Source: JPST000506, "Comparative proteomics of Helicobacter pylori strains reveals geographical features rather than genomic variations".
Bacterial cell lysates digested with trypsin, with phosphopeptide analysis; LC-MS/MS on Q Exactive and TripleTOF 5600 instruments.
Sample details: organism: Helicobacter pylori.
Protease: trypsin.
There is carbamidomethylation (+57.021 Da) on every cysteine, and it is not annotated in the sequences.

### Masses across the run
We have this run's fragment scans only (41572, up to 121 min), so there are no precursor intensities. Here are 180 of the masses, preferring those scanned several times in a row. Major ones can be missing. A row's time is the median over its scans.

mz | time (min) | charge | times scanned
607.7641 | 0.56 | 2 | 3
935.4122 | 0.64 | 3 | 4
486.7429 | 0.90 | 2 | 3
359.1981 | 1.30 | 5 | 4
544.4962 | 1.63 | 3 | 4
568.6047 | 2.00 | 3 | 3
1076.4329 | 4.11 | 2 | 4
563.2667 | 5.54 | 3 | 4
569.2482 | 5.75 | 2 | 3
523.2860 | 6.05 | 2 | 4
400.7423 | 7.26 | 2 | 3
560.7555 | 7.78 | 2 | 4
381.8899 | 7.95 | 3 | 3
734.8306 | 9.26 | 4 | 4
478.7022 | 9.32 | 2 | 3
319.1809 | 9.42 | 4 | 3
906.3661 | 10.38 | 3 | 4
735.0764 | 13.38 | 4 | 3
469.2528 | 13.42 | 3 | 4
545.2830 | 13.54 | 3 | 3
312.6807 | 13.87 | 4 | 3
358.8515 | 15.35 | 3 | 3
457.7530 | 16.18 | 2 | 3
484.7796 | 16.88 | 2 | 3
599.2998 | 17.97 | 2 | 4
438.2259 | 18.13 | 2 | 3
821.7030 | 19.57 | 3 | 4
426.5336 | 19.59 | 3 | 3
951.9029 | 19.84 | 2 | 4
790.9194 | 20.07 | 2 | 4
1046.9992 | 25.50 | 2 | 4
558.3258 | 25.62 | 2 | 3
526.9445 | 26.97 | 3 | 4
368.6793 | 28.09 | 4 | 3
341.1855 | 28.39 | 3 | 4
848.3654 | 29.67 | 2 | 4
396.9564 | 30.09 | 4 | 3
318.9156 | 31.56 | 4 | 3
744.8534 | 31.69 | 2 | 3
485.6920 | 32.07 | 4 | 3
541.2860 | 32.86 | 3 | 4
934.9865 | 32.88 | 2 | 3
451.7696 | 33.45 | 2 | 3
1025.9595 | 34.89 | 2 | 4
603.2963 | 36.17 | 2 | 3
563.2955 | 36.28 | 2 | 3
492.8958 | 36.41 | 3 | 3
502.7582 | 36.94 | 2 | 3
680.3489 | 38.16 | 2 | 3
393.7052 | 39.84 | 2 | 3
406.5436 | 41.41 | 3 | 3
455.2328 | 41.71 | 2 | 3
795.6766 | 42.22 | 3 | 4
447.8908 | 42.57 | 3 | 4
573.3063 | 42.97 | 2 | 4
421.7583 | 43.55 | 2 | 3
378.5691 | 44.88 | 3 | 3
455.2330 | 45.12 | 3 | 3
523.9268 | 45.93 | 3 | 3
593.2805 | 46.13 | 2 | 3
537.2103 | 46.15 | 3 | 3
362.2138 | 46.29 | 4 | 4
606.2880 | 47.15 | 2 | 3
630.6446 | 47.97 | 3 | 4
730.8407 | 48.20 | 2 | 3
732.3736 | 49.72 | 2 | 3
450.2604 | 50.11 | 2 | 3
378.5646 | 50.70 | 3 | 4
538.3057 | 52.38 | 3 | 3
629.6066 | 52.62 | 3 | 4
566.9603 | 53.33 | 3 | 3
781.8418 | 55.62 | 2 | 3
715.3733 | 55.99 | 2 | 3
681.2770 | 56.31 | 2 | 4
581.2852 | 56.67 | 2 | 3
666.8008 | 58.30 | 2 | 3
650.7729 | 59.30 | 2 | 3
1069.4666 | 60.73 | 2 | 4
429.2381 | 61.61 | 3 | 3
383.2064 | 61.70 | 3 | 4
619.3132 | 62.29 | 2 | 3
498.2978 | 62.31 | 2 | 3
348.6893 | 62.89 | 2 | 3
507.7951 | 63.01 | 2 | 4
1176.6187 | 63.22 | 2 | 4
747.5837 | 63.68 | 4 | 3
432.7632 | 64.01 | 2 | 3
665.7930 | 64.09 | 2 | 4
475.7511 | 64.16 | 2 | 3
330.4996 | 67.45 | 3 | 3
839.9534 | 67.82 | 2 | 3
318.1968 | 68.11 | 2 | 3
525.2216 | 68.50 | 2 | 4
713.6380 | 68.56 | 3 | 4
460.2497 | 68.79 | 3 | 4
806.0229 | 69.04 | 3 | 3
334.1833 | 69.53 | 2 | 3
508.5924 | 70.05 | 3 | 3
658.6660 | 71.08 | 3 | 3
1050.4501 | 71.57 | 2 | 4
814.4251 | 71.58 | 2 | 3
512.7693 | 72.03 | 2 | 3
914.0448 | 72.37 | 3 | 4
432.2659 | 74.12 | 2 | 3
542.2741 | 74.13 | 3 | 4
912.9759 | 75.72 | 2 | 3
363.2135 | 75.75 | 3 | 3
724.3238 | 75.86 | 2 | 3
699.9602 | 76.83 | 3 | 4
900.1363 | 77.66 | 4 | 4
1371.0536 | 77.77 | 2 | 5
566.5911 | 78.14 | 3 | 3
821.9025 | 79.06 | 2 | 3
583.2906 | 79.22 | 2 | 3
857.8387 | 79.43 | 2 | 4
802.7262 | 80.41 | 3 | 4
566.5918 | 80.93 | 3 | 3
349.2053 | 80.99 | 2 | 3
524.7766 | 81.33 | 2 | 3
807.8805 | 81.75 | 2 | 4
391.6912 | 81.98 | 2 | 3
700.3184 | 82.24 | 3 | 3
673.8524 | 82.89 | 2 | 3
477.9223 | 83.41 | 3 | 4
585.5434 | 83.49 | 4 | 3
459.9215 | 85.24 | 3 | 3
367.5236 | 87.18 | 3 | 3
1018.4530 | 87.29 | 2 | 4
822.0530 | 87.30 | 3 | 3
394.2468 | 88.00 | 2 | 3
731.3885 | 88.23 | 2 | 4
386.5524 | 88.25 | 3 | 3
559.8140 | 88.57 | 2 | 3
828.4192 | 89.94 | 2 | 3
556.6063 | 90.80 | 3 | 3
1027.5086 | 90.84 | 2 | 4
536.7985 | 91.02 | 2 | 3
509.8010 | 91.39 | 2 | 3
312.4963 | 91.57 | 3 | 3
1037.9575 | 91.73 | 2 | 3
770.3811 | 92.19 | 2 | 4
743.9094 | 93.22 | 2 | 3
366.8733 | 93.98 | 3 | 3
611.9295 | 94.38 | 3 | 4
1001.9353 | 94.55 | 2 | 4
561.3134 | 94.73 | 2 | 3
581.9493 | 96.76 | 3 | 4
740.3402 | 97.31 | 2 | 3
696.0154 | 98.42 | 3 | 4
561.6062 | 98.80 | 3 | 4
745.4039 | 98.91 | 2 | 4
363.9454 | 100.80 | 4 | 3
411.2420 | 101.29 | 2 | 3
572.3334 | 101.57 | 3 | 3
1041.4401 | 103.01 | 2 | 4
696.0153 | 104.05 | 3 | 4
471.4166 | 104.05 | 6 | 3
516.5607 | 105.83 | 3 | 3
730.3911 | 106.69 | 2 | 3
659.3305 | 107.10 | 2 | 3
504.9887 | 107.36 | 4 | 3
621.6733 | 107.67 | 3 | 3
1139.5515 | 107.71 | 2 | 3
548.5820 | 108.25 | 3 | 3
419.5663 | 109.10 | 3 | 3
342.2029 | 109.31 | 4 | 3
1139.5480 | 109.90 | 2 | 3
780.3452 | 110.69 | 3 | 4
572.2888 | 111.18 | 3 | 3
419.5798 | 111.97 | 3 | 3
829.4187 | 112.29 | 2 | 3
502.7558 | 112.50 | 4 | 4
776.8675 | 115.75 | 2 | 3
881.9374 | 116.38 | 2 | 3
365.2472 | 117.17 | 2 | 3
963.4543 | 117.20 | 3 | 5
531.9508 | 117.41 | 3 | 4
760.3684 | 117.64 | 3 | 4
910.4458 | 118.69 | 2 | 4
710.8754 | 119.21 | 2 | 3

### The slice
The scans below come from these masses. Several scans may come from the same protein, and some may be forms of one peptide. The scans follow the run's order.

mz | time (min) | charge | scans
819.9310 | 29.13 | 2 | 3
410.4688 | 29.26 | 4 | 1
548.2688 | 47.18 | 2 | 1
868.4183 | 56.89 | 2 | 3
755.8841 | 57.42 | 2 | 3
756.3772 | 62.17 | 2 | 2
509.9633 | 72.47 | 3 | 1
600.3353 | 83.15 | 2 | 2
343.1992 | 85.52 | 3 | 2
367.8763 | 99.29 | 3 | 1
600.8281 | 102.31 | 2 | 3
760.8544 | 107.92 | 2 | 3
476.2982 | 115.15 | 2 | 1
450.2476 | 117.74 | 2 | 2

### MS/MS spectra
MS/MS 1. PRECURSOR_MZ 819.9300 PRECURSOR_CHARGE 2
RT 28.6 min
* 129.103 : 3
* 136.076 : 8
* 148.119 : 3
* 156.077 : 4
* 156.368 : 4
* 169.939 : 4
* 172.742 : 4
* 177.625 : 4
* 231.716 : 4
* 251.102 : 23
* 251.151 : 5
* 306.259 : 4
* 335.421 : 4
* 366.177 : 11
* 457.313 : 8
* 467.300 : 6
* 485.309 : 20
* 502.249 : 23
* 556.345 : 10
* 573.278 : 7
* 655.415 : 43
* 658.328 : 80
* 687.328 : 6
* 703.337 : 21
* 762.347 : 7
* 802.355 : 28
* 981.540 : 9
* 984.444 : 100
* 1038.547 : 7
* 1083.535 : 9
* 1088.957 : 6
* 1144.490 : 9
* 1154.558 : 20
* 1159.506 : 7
Likeliest peptide: KGSVIAVPNDPSNQGR (prob. 90%)
Peak identities: 658.328 = y6; 984.444 = y9; 1154.558 = y11; 485.309 = b5; 556.345 = b6; 655.415 = b7; 981.540 = b10; 467.300 = b5-H2O; 457.313 = a5

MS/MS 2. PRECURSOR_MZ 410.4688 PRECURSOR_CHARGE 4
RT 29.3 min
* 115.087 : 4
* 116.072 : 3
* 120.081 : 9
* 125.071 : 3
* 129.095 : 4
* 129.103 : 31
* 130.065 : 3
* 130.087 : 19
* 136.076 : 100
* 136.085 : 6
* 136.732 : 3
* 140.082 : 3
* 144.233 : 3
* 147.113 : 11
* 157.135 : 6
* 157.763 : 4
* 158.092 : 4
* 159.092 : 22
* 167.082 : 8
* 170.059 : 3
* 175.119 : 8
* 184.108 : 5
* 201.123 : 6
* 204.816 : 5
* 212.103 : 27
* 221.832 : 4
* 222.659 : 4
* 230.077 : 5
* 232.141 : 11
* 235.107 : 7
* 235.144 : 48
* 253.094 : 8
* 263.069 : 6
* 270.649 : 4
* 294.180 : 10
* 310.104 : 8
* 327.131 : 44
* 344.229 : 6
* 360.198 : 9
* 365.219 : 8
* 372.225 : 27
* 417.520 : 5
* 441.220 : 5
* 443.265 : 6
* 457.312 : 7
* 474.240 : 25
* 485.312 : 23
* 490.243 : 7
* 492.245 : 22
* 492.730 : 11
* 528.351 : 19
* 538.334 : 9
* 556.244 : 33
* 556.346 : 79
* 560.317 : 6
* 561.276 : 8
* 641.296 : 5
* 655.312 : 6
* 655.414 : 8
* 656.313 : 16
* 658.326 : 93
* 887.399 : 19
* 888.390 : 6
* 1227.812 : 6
The same neutral mass as scan 1, in a different charge state. Recurring here: scan 1's b5, b6, b7 and y6.
Likeliest peptide: KGSVIAVPNDPSNQGR (prob. 99%)
Peak identities: 175.119 = y1; 232.141 = y2; 360.198 = y3; 474.240 = y4; 561.276 = y5; 658.326 = y6; 887.399 = y8; 492.730 = y9^2; 372.225 = b4; 485.312 = b5; 556.346 = b6; 655.414 = b7; 158.092 = y1-NH3; 641.296 = y6-NH3; 538.334 = b6-H2O; 344.229 = a4; 457.312 = a5; 528.351 = a6; 327.131 = int. PND

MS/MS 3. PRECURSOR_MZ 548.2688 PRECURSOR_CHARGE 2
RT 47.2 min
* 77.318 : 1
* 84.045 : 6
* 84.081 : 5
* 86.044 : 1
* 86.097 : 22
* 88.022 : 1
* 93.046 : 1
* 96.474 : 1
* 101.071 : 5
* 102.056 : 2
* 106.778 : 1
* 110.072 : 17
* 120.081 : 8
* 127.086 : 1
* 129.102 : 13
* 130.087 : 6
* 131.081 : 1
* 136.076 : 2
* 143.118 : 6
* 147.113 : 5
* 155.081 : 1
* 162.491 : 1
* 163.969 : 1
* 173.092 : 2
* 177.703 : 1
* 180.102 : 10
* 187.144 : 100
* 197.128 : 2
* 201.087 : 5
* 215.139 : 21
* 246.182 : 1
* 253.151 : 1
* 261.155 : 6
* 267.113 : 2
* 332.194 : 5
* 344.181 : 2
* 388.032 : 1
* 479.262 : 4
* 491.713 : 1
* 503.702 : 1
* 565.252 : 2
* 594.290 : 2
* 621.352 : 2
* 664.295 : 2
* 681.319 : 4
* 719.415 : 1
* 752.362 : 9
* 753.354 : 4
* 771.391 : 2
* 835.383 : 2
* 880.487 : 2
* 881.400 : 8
Likeliest peptide: TLEASDFANK (prob. 99%)
Peak identities: 147.113 = y1; 261.155 = y2; 332.194 = y3; 479.262 = y4; 594.290 = y5; 681.319 = y6; 752.362 = y7; 881.400 = y8; 215.139 = b2; 344.181 = b3; 835.383 = b8; 129.102 = y1-H2O; 130.087 = y1-NH3; 664.295 = y6-NH3; 197.128 = b2-H2O; 187.144 = a2; 173.092 = int. EA-CO; 201.087 = int. EA; 84.045 = imm(E-H2O); 84.081 = imm(K-NH3); 86.097 = imm(L/I); 102.056 = imm(E); 120.081 = imm(F)

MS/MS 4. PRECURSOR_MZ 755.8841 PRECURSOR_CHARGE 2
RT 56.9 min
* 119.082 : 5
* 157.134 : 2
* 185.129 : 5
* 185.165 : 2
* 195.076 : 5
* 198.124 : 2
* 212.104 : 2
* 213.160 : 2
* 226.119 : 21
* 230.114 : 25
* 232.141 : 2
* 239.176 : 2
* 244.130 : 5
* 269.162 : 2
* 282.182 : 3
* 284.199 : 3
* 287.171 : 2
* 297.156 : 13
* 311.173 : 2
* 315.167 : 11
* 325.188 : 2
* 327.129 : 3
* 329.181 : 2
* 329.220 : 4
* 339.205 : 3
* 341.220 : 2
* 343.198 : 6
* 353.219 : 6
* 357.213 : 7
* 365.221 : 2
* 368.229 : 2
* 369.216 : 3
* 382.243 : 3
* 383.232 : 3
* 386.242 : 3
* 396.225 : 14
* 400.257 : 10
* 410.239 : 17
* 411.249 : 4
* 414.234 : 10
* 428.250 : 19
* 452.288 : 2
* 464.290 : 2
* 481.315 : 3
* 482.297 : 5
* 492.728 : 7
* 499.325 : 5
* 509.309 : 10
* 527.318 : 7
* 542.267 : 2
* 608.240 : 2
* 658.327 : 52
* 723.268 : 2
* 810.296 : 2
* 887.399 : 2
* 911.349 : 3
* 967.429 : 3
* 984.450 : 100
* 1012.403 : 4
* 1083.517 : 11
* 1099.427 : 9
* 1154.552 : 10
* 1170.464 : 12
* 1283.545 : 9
Against scan 1, this peptide measures about 128.09 Da lighter. Shared peaks include that scan's y6, y9 and y11. Shifted by that mass: scan 1's b5 to 357.213 (b4 here), b6 to 428.250 (b5 here), b7 to 527.318 (b6 here).
Likeliest peptide: GSVIAVPNDPSNQGR (prob. 99%)
Peak identities: 232.141 = y2; 658.327 = y6; 887.399 = y8; 984.450 = y9; 492.728 = y9^2; 1083.517 = y10; 542.267 = y10^2; 1154.552 = y11; 244.130 = b3; 357.213 = b4; 428.250 = b5; 527.318 = b6; 967.429 = y9-NH3; 226.119 = b3-H2O; 339.205 = b4-H2O; 410.239 = b5-H2O; 509.309 = b6-H2O; 329.220 = a4; 400.257 = a5; 499.325 = a6; 157.134 = int. IA-CO; 185.129 = int. IA; 185.165 = int. VI-CO; 212.104 = int. PN; 213.160 = int. VI; 284.199 = int. VIA; 311.173 = int. VPN; 327.129 = int. PND

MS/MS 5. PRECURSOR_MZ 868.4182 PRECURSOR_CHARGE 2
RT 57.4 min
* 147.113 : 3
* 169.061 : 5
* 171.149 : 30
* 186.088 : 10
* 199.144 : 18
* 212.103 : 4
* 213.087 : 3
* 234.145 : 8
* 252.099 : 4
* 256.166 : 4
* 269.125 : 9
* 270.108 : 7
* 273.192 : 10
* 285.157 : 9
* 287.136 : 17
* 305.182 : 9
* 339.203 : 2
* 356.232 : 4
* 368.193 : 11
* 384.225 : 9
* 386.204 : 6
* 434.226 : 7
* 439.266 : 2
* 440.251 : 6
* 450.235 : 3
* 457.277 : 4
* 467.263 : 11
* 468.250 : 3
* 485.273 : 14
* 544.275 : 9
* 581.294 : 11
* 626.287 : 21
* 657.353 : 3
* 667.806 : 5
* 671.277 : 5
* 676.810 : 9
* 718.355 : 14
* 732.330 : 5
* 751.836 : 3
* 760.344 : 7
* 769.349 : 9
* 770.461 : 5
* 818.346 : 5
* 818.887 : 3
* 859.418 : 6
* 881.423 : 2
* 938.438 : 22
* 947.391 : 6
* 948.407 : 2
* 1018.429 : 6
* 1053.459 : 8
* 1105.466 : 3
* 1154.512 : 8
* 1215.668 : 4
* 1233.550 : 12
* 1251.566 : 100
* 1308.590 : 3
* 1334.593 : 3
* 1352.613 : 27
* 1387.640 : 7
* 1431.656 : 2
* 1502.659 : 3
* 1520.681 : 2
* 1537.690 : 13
Likeliest peptide: VVGQTPTDGYHFEASK (prob. 99%)
Peak identities: 147.113 = y1; 234.145 = y2; 305.182 = y3; 434.226 = y4; 581.294 = y5; 718.355 = y6; 881.423 = y7; 938.438 = y8; 1053.459 = y9; 1154.512 = y10; 1251.566 = y11; 626.287 = y11^2; 1352.613 = y12; 676.810 = y12^2; 1537.690 = y14; 769.349 = y14^2; 818.887 = y15^2; 199.144 = b2; 256.166 = b3; 384.225 = b4; 485.273 = b5; 1431.656 = b13; 1233.550 = y11-H2O; 1334.593 = y12-H2O; 667.806 = y12-H2O^2; 732.330 = y13-NH3^2; 1520.681 = y14-NH3; 760.344 = y14-H2O^2; 467.263 = b5-H2O; 468.250 = b5-NH3; 171.149 = a2; 356.232 = a4; 457.277 = a5; 859.418 = prec-H2O^2; 186.088 = int. GQ; 269.125 = int. GQT-H2O; 285.157 = int. VGQ; 287.136 = int. GQT; 386.204 = int. VGQT; 671.277 = int. PTDGYH

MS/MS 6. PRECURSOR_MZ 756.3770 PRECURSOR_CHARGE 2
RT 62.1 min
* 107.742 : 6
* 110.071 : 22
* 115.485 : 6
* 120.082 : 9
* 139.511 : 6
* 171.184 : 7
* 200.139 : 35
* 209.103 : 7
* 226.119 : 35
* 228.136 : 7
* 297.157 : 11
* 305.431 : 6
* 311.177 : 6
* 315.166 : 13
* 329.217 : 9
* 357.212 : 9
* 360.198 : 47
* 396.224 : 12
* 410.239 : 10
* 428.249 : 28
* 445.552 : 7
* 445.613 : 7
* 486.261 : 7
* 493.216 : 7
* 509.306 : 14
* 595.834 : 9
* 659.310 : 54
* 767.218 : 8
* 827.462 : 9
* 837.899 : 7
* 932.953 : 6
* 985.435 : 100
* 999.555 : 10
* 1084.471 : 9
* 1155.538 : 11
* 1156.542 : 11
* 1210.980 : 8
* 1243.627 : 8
Relative to scan 4, the neutral mass is about 0.99 Da heavier. Recurring here: scan 4's b4 and b5. Shifted by that mass, divided by the ion's charge: scan 4's y6 to 659.310, y9 to 985.435, y9^2 to 493.216, y11 to 1155.538.
Likeliest peptide: GSVIAVPNDPSN[Deamidated]QGR (prob. 85%); alternatively anything else (prob. 15%)
Peak identities: 360.198 = y3; 659.310 = y6; 985.435 = y9; 493.216 = y9^2; 1155.538 = y11; 357.212 = b4; 428.249 = b5; 226.119 = b3-H2O; 410.239 = b5-H2O; 509.306 = b6-H2O; 329.217 = a4; 1156.542 = y11 13C

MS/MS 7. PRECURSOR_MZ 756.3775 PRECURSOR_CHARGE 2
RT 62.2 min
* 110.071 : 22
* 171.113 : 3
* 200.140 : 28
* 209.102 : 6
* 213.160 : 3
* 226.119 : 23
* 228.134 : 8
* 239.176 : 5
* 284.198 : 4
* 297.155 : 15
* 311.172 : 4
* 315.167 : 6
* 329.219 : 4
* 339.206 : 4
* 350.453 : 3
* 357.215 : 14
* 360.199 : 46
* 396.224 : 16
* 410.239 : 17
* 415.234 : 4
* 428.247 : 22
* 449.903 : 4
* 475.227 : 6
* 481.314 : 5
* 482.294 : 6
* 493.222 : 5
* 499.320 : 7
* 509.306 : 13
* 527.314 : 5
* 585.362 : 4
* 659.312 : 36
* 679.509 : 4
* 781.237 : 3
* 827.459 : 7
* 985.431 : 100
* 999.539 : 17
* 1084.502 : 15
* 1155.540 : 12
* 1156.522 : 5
The same precursor as scan 6 and at about the same time. Recurring here: that scan's b4, b5, y3, y6, y9, y9^2 and y11.
Likeliest peptide: GSVIAVPNDPSN[Deamidated]QGR (prob. 85%); alternatively anything else (prob. 15%)
Peak identities: 360.199 = y3; 475.227 = y4; 659.312 = y6; 985.431 = y9; 493.222 = y9^2; 1084.502 = y10; 1155.540 = y11; 357.215 = b4; 428.247 = b5; 527.314 = b6; 226.119 = b3-H2O; 339.206 = b4-H2O; 410.239 = b5-H2O; 509.306 = b6-H2O; 329.219 = a4; 499.320 = a6; 171.113 = int. AV; 213.160 = int. VI; 284.198 = int. VIA; 311.172 = int. VPN

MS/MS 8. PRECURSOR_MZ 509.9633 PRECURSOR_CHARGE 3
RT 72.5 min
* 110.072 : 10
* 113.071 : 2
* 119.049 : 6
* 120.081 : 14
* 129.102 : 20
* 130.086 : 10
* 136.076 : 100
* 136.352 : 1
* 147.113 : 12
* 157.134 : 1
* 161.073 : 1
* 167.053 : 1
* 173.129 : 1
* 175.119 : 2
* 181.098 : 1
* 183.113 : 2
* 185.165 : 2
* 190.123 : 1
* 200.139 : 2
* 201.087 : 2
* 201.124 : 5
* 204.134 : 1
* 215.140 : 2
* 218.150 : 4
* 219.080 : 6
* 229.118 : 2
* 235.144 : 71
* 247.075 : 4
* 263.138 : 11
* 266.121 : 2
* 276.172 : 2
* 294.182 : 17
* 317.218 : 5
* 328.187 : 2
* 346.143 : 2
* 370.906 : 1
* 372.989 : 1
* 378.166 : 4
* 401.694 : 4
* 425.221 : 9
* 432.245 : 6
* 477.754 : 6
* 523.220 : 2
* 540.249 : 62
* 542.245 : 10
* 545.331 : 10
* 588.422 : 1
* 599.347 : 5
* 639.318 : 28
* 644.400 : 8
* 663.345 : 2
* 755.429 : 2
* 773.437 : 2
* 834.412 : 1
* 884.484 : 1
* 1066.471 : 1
Likeliest peptide: ISKAIGNAEVIDVAK (prob. 90%)
Peak identities: 147.113 = y1; 218.150 = y2; 317.218 = y3; 432.245 = y4; 545.331 = y5; 644.400 = y6; 773.437 = y7; 201.124 = b2; 884.484 = b9; 129.102 = y1-H2O; 130.086 = y1-NH3; 200.139 = y2-H2O; 183.113 = b2-H2O; 173.129 = a2

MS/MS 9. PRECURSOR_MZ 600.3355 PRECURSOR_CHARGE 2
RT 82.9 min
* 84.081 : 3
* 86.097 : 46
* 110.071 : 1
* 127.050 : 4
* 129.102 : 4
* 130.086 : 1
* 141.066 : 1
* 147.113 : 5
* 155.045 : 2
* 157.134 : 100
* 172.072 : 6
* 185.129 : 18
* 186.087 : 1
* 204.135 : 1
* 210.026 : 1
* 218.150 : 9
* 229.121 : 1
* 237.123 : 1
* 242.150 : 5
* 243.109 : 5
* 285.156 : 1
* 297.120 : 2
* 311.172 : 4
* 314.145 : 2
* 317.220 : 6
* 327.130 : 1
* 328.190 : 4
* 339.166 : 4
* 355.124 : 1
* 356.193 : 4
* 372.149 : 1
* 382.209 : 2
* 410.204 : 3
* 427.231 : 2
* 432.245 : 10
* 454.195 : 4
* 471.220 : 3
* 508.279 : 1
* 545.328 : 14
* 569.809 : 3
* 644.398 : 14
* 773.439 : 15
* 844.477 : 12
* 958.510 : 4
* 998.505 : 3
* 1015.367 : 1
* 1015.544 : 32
Compared with scan 8, the neutral mass is about 328.21 Da lighter. Shared peaks include that scan's y1, y2, y3, y4, y5, y6 and y7.
Likeliest peptide: AIGNAEVIDVAK (prob. 99%)
Peak identities: 147.113 = y1; 218.150 = y2; 317.220 = y3; 432.245 = y4; 545.328 = y5; 644.398 = y6; 773.439 = y7; 844.477 = y8; 1015.544 = y10; 508.279 = y10^2; 185.129 = b2; 242.150 = b3; 356.193 = b4; 427.231 = b5; 129.102 = y1-H2O; 130.086 = y1-NH3; 339.166 = b4-NH3; 410.204 = b5-NH3; 157.134 = a2; 172.072 = int. GN; 186.087 = int. NA; 229.121 = int. EV; 243.109 = int. GNA; 285.156 = int. IGN; 328.190 = int. VID; 372.149 = int. GNAE; 84.081 = imm(K-NH3); 86.097 = imm(L/I)

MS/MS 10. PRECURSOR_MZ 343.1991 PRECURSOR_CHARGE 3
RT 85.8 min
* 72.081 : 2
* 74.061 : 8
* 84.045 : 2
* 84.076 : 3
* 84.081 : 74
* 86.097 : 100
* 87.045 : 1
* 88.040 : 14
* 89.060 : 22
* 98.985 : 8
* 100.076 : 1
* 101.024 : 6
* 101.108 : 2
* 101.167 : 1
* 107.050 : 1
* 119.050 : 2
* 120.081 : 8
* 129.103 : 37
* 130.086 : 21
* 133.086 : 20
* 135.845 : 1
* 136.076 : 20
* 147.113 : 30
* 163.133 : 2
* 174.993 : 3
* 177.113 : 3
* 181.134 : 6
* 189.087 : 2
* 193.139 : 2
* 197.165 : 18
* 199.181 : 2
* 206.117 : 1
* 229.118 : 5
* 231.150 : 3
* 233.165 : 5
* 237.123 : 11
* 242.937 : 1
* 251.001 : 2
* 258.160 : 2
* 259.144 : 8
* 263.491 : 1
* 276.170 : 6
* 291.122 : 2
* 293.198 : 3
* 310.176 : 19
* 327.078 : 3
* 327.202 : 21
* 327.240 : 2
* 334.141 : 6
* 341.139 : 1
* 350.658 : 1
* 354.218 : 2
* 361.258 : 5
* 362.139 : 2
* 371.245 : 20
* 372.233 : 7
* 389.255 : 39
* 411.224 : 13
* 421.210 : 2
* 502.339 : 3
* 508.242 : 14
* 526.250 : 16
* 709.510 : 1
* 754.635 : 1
Likeliest peptide: KFILDTYK (prob. 99%)
Peak identities: 147.113 = y1; 74.061 = y1^2; 310.176 = y2; 411.224 = y3; 206.117 = y3^2; 526.250 = y4; 276.170 = b2; 389.255 = b3; 502.339 = b4; 129.103 = y1-H2O; 130.086 = y1-NH3; 508.242 = y4-H2O; 258.160 = b2-H2O; 259.144 = b2-NH3; 371.245 = b3-H2O; 101.108 = a1; 361.258 = a3; 229.118 = int. LD; 84.081 = imm(K-NH3); 86.097 = imm(L/I); 88.040 = imm(D); 120.081 = imm(F); 136.076 = imm(Y)

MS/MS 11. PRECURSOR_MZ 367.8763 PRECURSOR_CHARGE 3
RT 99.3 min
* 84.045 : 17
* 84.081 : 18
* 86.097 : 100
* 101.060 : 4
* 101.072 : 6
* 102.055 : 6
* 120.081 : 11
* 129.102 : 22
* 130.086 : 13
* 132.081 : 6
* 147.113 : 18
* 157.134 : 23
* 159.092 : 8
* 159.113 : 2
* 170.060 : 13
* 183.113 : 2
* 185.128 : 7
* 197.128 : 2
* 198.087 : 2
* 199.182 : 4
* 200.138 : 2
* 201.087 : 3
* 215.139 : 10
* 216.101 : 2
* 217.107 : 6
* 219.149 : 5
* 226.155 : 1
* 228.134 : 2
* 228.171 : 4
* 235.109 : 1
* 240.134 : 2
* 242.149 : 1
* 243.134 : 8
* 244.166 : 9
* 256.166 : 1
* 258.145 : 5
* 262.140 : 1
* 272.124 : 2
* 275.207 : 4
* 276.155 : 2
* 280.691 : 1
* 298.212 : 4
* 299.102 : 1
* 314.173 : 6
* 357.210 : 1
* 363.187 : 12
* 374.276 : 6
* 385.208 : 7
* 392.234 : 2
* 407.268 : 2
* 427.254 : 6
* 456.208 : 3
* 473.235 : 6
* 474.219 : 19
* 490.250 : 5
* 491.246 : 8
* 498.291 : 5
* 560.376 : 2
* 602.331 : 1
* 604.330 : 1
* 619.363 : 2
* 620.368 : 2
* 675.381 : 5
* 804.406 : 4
Likeliest peptide: ALIEALQSEK (prob. 99%)
Peak identities: 147.113 = y1; 276.155 = y2; 363.187 = y3; 491.246 = y4; 604.330 = y5; 804.406 = y7; 185.128 = b2; 298.212 = b3; 427.254 = b4; 498.291 = b5; 129.102 = y1-H2O; 130.086 = y1-NH3; 258.145 = y2-H2O; 473.235 = y4-H2O; 474.219 = y4-NH3; 157.134 = a2; 201.087 = int. EA; 215.139 = int. IE-CO; 242.149 = int. LQ; 243.134 = int. IE; 314.173 = int. IEA; 84.045 = imm(E-H2O); 84.081 = imm(K-NH3); 86.097 = imm(L/I); 101.072 = imm(Q); 102.055 = imm(E)

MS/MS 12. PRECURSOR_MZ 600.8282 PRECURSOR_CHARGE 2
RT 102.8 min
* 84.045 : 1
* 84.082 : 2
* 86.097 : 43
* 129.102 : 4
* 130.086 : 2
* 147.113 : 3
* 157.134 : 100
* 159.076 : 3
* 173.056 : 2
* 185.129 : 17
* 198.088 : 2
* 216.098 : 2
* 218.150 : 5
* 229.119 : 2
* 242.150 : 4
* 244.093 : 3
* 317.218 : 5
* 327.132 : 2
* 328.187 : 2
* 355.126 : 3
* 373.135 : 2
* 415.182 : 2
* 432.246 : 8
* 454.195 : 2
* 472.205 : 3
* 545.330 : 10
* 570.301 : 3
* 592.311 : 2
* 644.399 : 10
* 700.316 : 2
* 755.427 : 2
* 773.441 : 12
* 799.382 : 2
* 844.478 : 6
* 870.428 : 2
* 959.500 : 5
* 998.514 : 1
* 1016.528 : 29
Compared with scan 9, this peptide measures about 0.99 Da heavier. The peaks in common include scan 9's y1, y2, y3, y4, y5, y6, y7 and y8. Moved by the same mass: scan 9's y10 to 1016.528.
Likeliest peptide: AIGN[Deamidated]AEVIDVAK (prob. 99%)
Peak identities: 147.113 = y1; 218.150 = y2; 317.218 = y3; 432.246 = y4; 545.330 = y5; 644.399 = y6; 773.441 = y7; 844.478 = y8; 959.500 = y9; 1016.528 = y10; 185.129 = b2; 242.150 = b3; 129.102 = y1-H2O; 130.086 = y1-NH3; 755.427 = y7-H2O; 998.514 = y10-H2O; 157.134 = a2; 592.311 = prec-NH3^2; 173.056 = int. GN[Deamidated]; 229.119 = int. EV; 244.093 = int. GN[Deamidated]A; 328.187 = int. VID; 373.135 = int. GN[Deamidated]AE; 415.182 = int. N[Deamidated]AEV; 84.045 = imm(E-H2O); 84.082 = imm(K-NH3); 86.097 = imm(L/I)

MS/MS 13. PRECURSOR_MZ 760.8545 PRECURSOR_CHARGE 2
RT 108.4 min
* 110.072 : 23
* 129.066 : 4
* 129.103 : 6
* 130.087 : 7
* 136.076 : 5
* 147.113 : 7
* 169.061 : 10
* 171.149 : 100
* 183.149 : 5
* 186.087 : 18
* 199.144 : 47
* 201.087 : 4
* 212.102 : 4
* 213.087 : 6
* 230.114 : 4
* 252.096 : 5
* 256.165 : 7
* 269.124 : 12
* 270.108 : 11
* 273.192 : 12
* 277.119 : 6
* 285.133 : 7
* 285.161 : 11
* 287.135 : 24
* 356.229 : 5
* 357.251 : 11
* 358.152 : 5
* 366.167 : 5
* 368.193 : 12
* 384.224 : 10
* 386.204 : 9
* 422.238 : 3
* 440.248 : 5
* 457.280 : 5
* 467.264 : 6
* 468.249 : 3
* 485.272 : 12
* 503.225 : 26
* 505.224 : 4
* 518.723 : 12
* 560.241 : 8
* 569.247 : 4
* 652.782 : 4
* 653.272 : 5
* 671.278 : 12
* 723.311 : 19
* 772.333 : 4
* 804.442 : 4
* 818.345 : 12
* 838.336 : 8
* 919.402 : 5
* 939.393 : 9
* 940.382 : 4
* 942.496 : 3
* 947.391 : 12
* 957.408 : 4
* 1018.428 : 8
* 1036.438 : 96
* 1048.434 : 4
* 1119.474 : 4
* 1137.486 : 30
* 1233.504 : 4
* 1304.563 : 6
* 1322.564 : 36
Compared with scan 5, this peptide measures about 215.13 Da lighter. Shared peaks include scan 5's b2, b3, b4 and b5. Shifted by that mass: that scan's y5 to 366.167 (y3 here), y6 to 503.225 (y4 here), y8 to 723.311 (y6 here), y9 to 838.336 (y7 here), y10 to 939.393 (y8 here).
Likeliest peptide: VVGQTPTDGYHFEA (prob. 99%)
Peak identities: 366.167 = y3; 503.225 = y4; 723.311 = y6; 838.336 = y7; 939.393 = y8; 1036.438 = y9; 518.723 = y9^2; 1137.486 = y10; 569.247 = y10^2; 1322.564 = y12; 199.144 = b2; 256.165 = b3; 384.224 = b4; 485.272 = b5; 201.087 = y2-H2O; 1018.428 = y9-H2O; 1119.474 = y10-H2O; 560.241 = y10-H2O^2; 1304.563 = y12-H2O; 652.782 = y12-H2O^2; 653.272 = y12-NH3^2; 467.264 = b5-H2O; 468.249 = b5-NH3; 171.149 = a2; 356.229 = a4; 457.280 = a5; 186.087 = int. GQ; 212.102 = int. QT-H2O; 230.114 = int. QT; 269.124 = int. GQT-H2O; 277.119 = int. FE; 285.133 = int. HF; 287.135 = int. GQT; 358.152 = int. GYH; 386.204 = int. VGQT; 671.278 = int. PTDGYH; 110.072 = imm(H); 136.076 = imm(Y)

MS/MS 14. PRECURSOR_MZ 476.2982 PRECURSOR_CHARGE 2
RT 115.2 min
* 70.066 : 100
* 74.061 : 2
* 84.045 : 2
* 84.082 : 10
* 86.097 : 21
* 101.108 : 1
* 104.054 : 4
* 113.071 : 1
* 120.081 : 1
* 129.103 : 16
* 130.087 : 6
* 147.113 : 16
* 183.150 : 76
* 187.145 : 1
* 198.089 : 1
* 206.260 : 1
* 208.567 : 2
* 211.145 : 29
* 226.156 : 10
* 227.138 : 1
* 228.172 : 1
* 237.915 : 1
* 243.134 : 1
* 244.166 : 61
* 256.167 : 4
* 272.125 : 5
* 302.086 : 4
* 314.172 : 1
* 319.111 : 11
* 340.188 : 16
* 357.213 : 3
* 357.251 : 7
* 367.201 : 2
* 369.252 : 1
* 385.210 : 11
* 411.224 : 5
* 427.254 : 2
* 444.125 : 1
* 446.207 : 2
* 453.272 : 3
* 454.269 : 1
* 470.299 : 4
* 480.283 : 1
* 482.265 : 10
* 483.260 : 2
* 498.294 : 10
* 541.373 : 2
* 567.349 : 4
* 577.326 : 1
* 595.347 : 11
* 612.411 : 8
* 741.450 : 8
Likeliest peptide: PLEAALLPK (prob. 99%)
Peak identities: 147.113 = y1; 244.166 = y2; 357.251 = y3; 541.373 = y5; 612.411 = y6; 741.450 = y7; 211.145 = b2; 340.188 = b3; 411.224 = b4; 482.265 = b5; 595.347 = b6; 129.103 = y1-H2O; 130.087 = y1-NH3; 226.156 = y2-H2O; 227.138 = y2-NH3; 183.150 = a2; 454.269 = a5; 567.349 = a6; 243.134 = int. LE; 256.167 = int. AAL; 272.125 = int. EAA; 314.172 = int. LEA; 369.252 = int. AALL; 385.210 = int. LEAA; 70.066 = imm(P); 84.045 = imm(E-H2O); 84.082 = imm(K-NH3); 86.097 = imm(L/I); 101.108 = imm(K)

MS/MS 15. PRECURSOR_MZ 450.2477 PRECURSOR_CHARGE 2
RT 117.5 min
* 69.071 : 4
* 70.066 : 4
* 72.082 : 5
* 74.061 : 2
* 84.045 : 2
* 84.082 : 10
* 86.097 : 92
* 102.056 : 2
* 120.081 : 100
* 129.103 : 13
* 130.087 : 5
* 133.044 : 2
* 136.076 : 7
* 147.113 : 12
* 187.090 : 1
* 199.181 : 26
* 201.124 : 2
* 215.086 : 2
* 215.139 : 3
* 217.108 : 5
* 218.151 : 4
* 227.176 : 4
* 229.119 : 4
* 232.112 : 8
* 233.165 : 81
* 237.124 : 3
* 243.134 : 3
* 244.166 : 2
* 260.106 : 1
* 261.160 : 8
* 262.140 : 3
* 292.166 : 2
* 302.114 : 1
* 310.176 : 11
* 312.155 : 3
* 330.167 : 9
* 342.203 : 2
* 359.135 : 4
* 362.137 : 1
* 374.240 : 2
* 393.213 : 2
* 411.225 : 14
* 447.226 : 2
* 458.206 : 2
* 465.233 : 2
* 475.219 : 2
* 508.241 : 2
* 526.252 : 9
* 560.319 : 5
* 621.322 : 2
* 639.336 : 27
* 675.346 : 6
Relative to scan 10, the neutral mass is about 128.09 Da lighter. Recurring here: scan 10's y1, y2, y3 and y4. Shifted by that mass: that scan's b3 to 261.160 (b2 here).
Likeliest peptide: FILDTYK (prob. 99%)
Peak identities: 147.113 = y1; 310.176 = y2; 411.225 = y3; 526.252 = y4; 639.336 = y5; 261.160 = b2; 129.103 = y1-H2O; 130.087 = y1-NH3; 292.166 = y2-H2O; 393.213 = y3-H2O; 508.241 = y4-H2O; 621.322 = y5-H2O; 233.165 = a2; 199.181 = int. IL-CO; 201.124 = int. LD-CO; 227.176 = int. IL; 229.119 = int. LD; 312.155 = int. LDT-H2O; 330.167 = int. LDT; 342.203 = int. ILD; 74.061 = imm(T); 84.082 = imm(K-NH3); 86.097 = imm(L/I); 120.081 = imm(F); 136.076 = imm(Y)

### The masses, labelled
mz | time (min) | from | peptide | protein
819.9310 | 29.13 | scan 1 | KGSVIAVPNDPSNQGR | Lipoprotein (A0ABD7CEP2)
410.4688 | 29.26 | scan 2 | KGSVIAVPNDPSNQGR | Lipoprotein (A0ABD7CEP2)
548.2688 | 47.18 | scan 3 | TLEASDFANK | fldA
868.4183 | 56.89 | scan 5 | VVGQTPTDGYHFEASK | fldA
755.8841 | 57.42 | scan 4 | GSVIAVPNDPSNQGR | Lipoprotein (A0ABD7CEP2)
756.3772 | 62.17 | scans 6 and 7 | GSVIAVPNDPSN[Deamidated]QGR | Lipoprotein (A0ABD7CEP2)
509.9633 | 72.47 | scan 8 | ISKAIGNAEVIDVAK | fldA
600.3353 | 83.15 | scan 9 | AIGNAEVIDVAK | fldA
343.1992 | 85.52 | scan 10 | KFILDTYK | Lipoprotein (A0ABD7CEP2)
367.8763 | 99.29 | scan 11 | ALIEALQSEK | Lipoprotein (A0ABD7CEP2)
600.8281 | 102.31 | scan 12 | AIGN[Deamidated]AEVIDVAK | fldA
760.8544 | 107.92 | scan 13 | VVGQTPTDGYHFEA | fldA
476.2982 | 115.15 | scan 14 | PLEAALLPK | Lipoprotein (A0ABD7CEP2)
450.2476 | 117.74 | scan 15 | FILDTYK | Lipoprotein (A0ABD7CEP2)

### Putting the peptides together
- Scans 1, 2, 4, 6, 7, 10, 11, 14 and 15: 6 peptides of Lipoprotein (HGK51_07690, A0ABD7CEP2). These scans cover residues 134-149, 186-194, 245-254 and 257-264 of its 271 residues.
- Scans 3, 5, 8, 9, 12 and 13: 5 peptides of Flavodoxin (fldA, Q9ZK53). These scans cover residues 22-36, 70-79 and 112-127 of its 164 residues.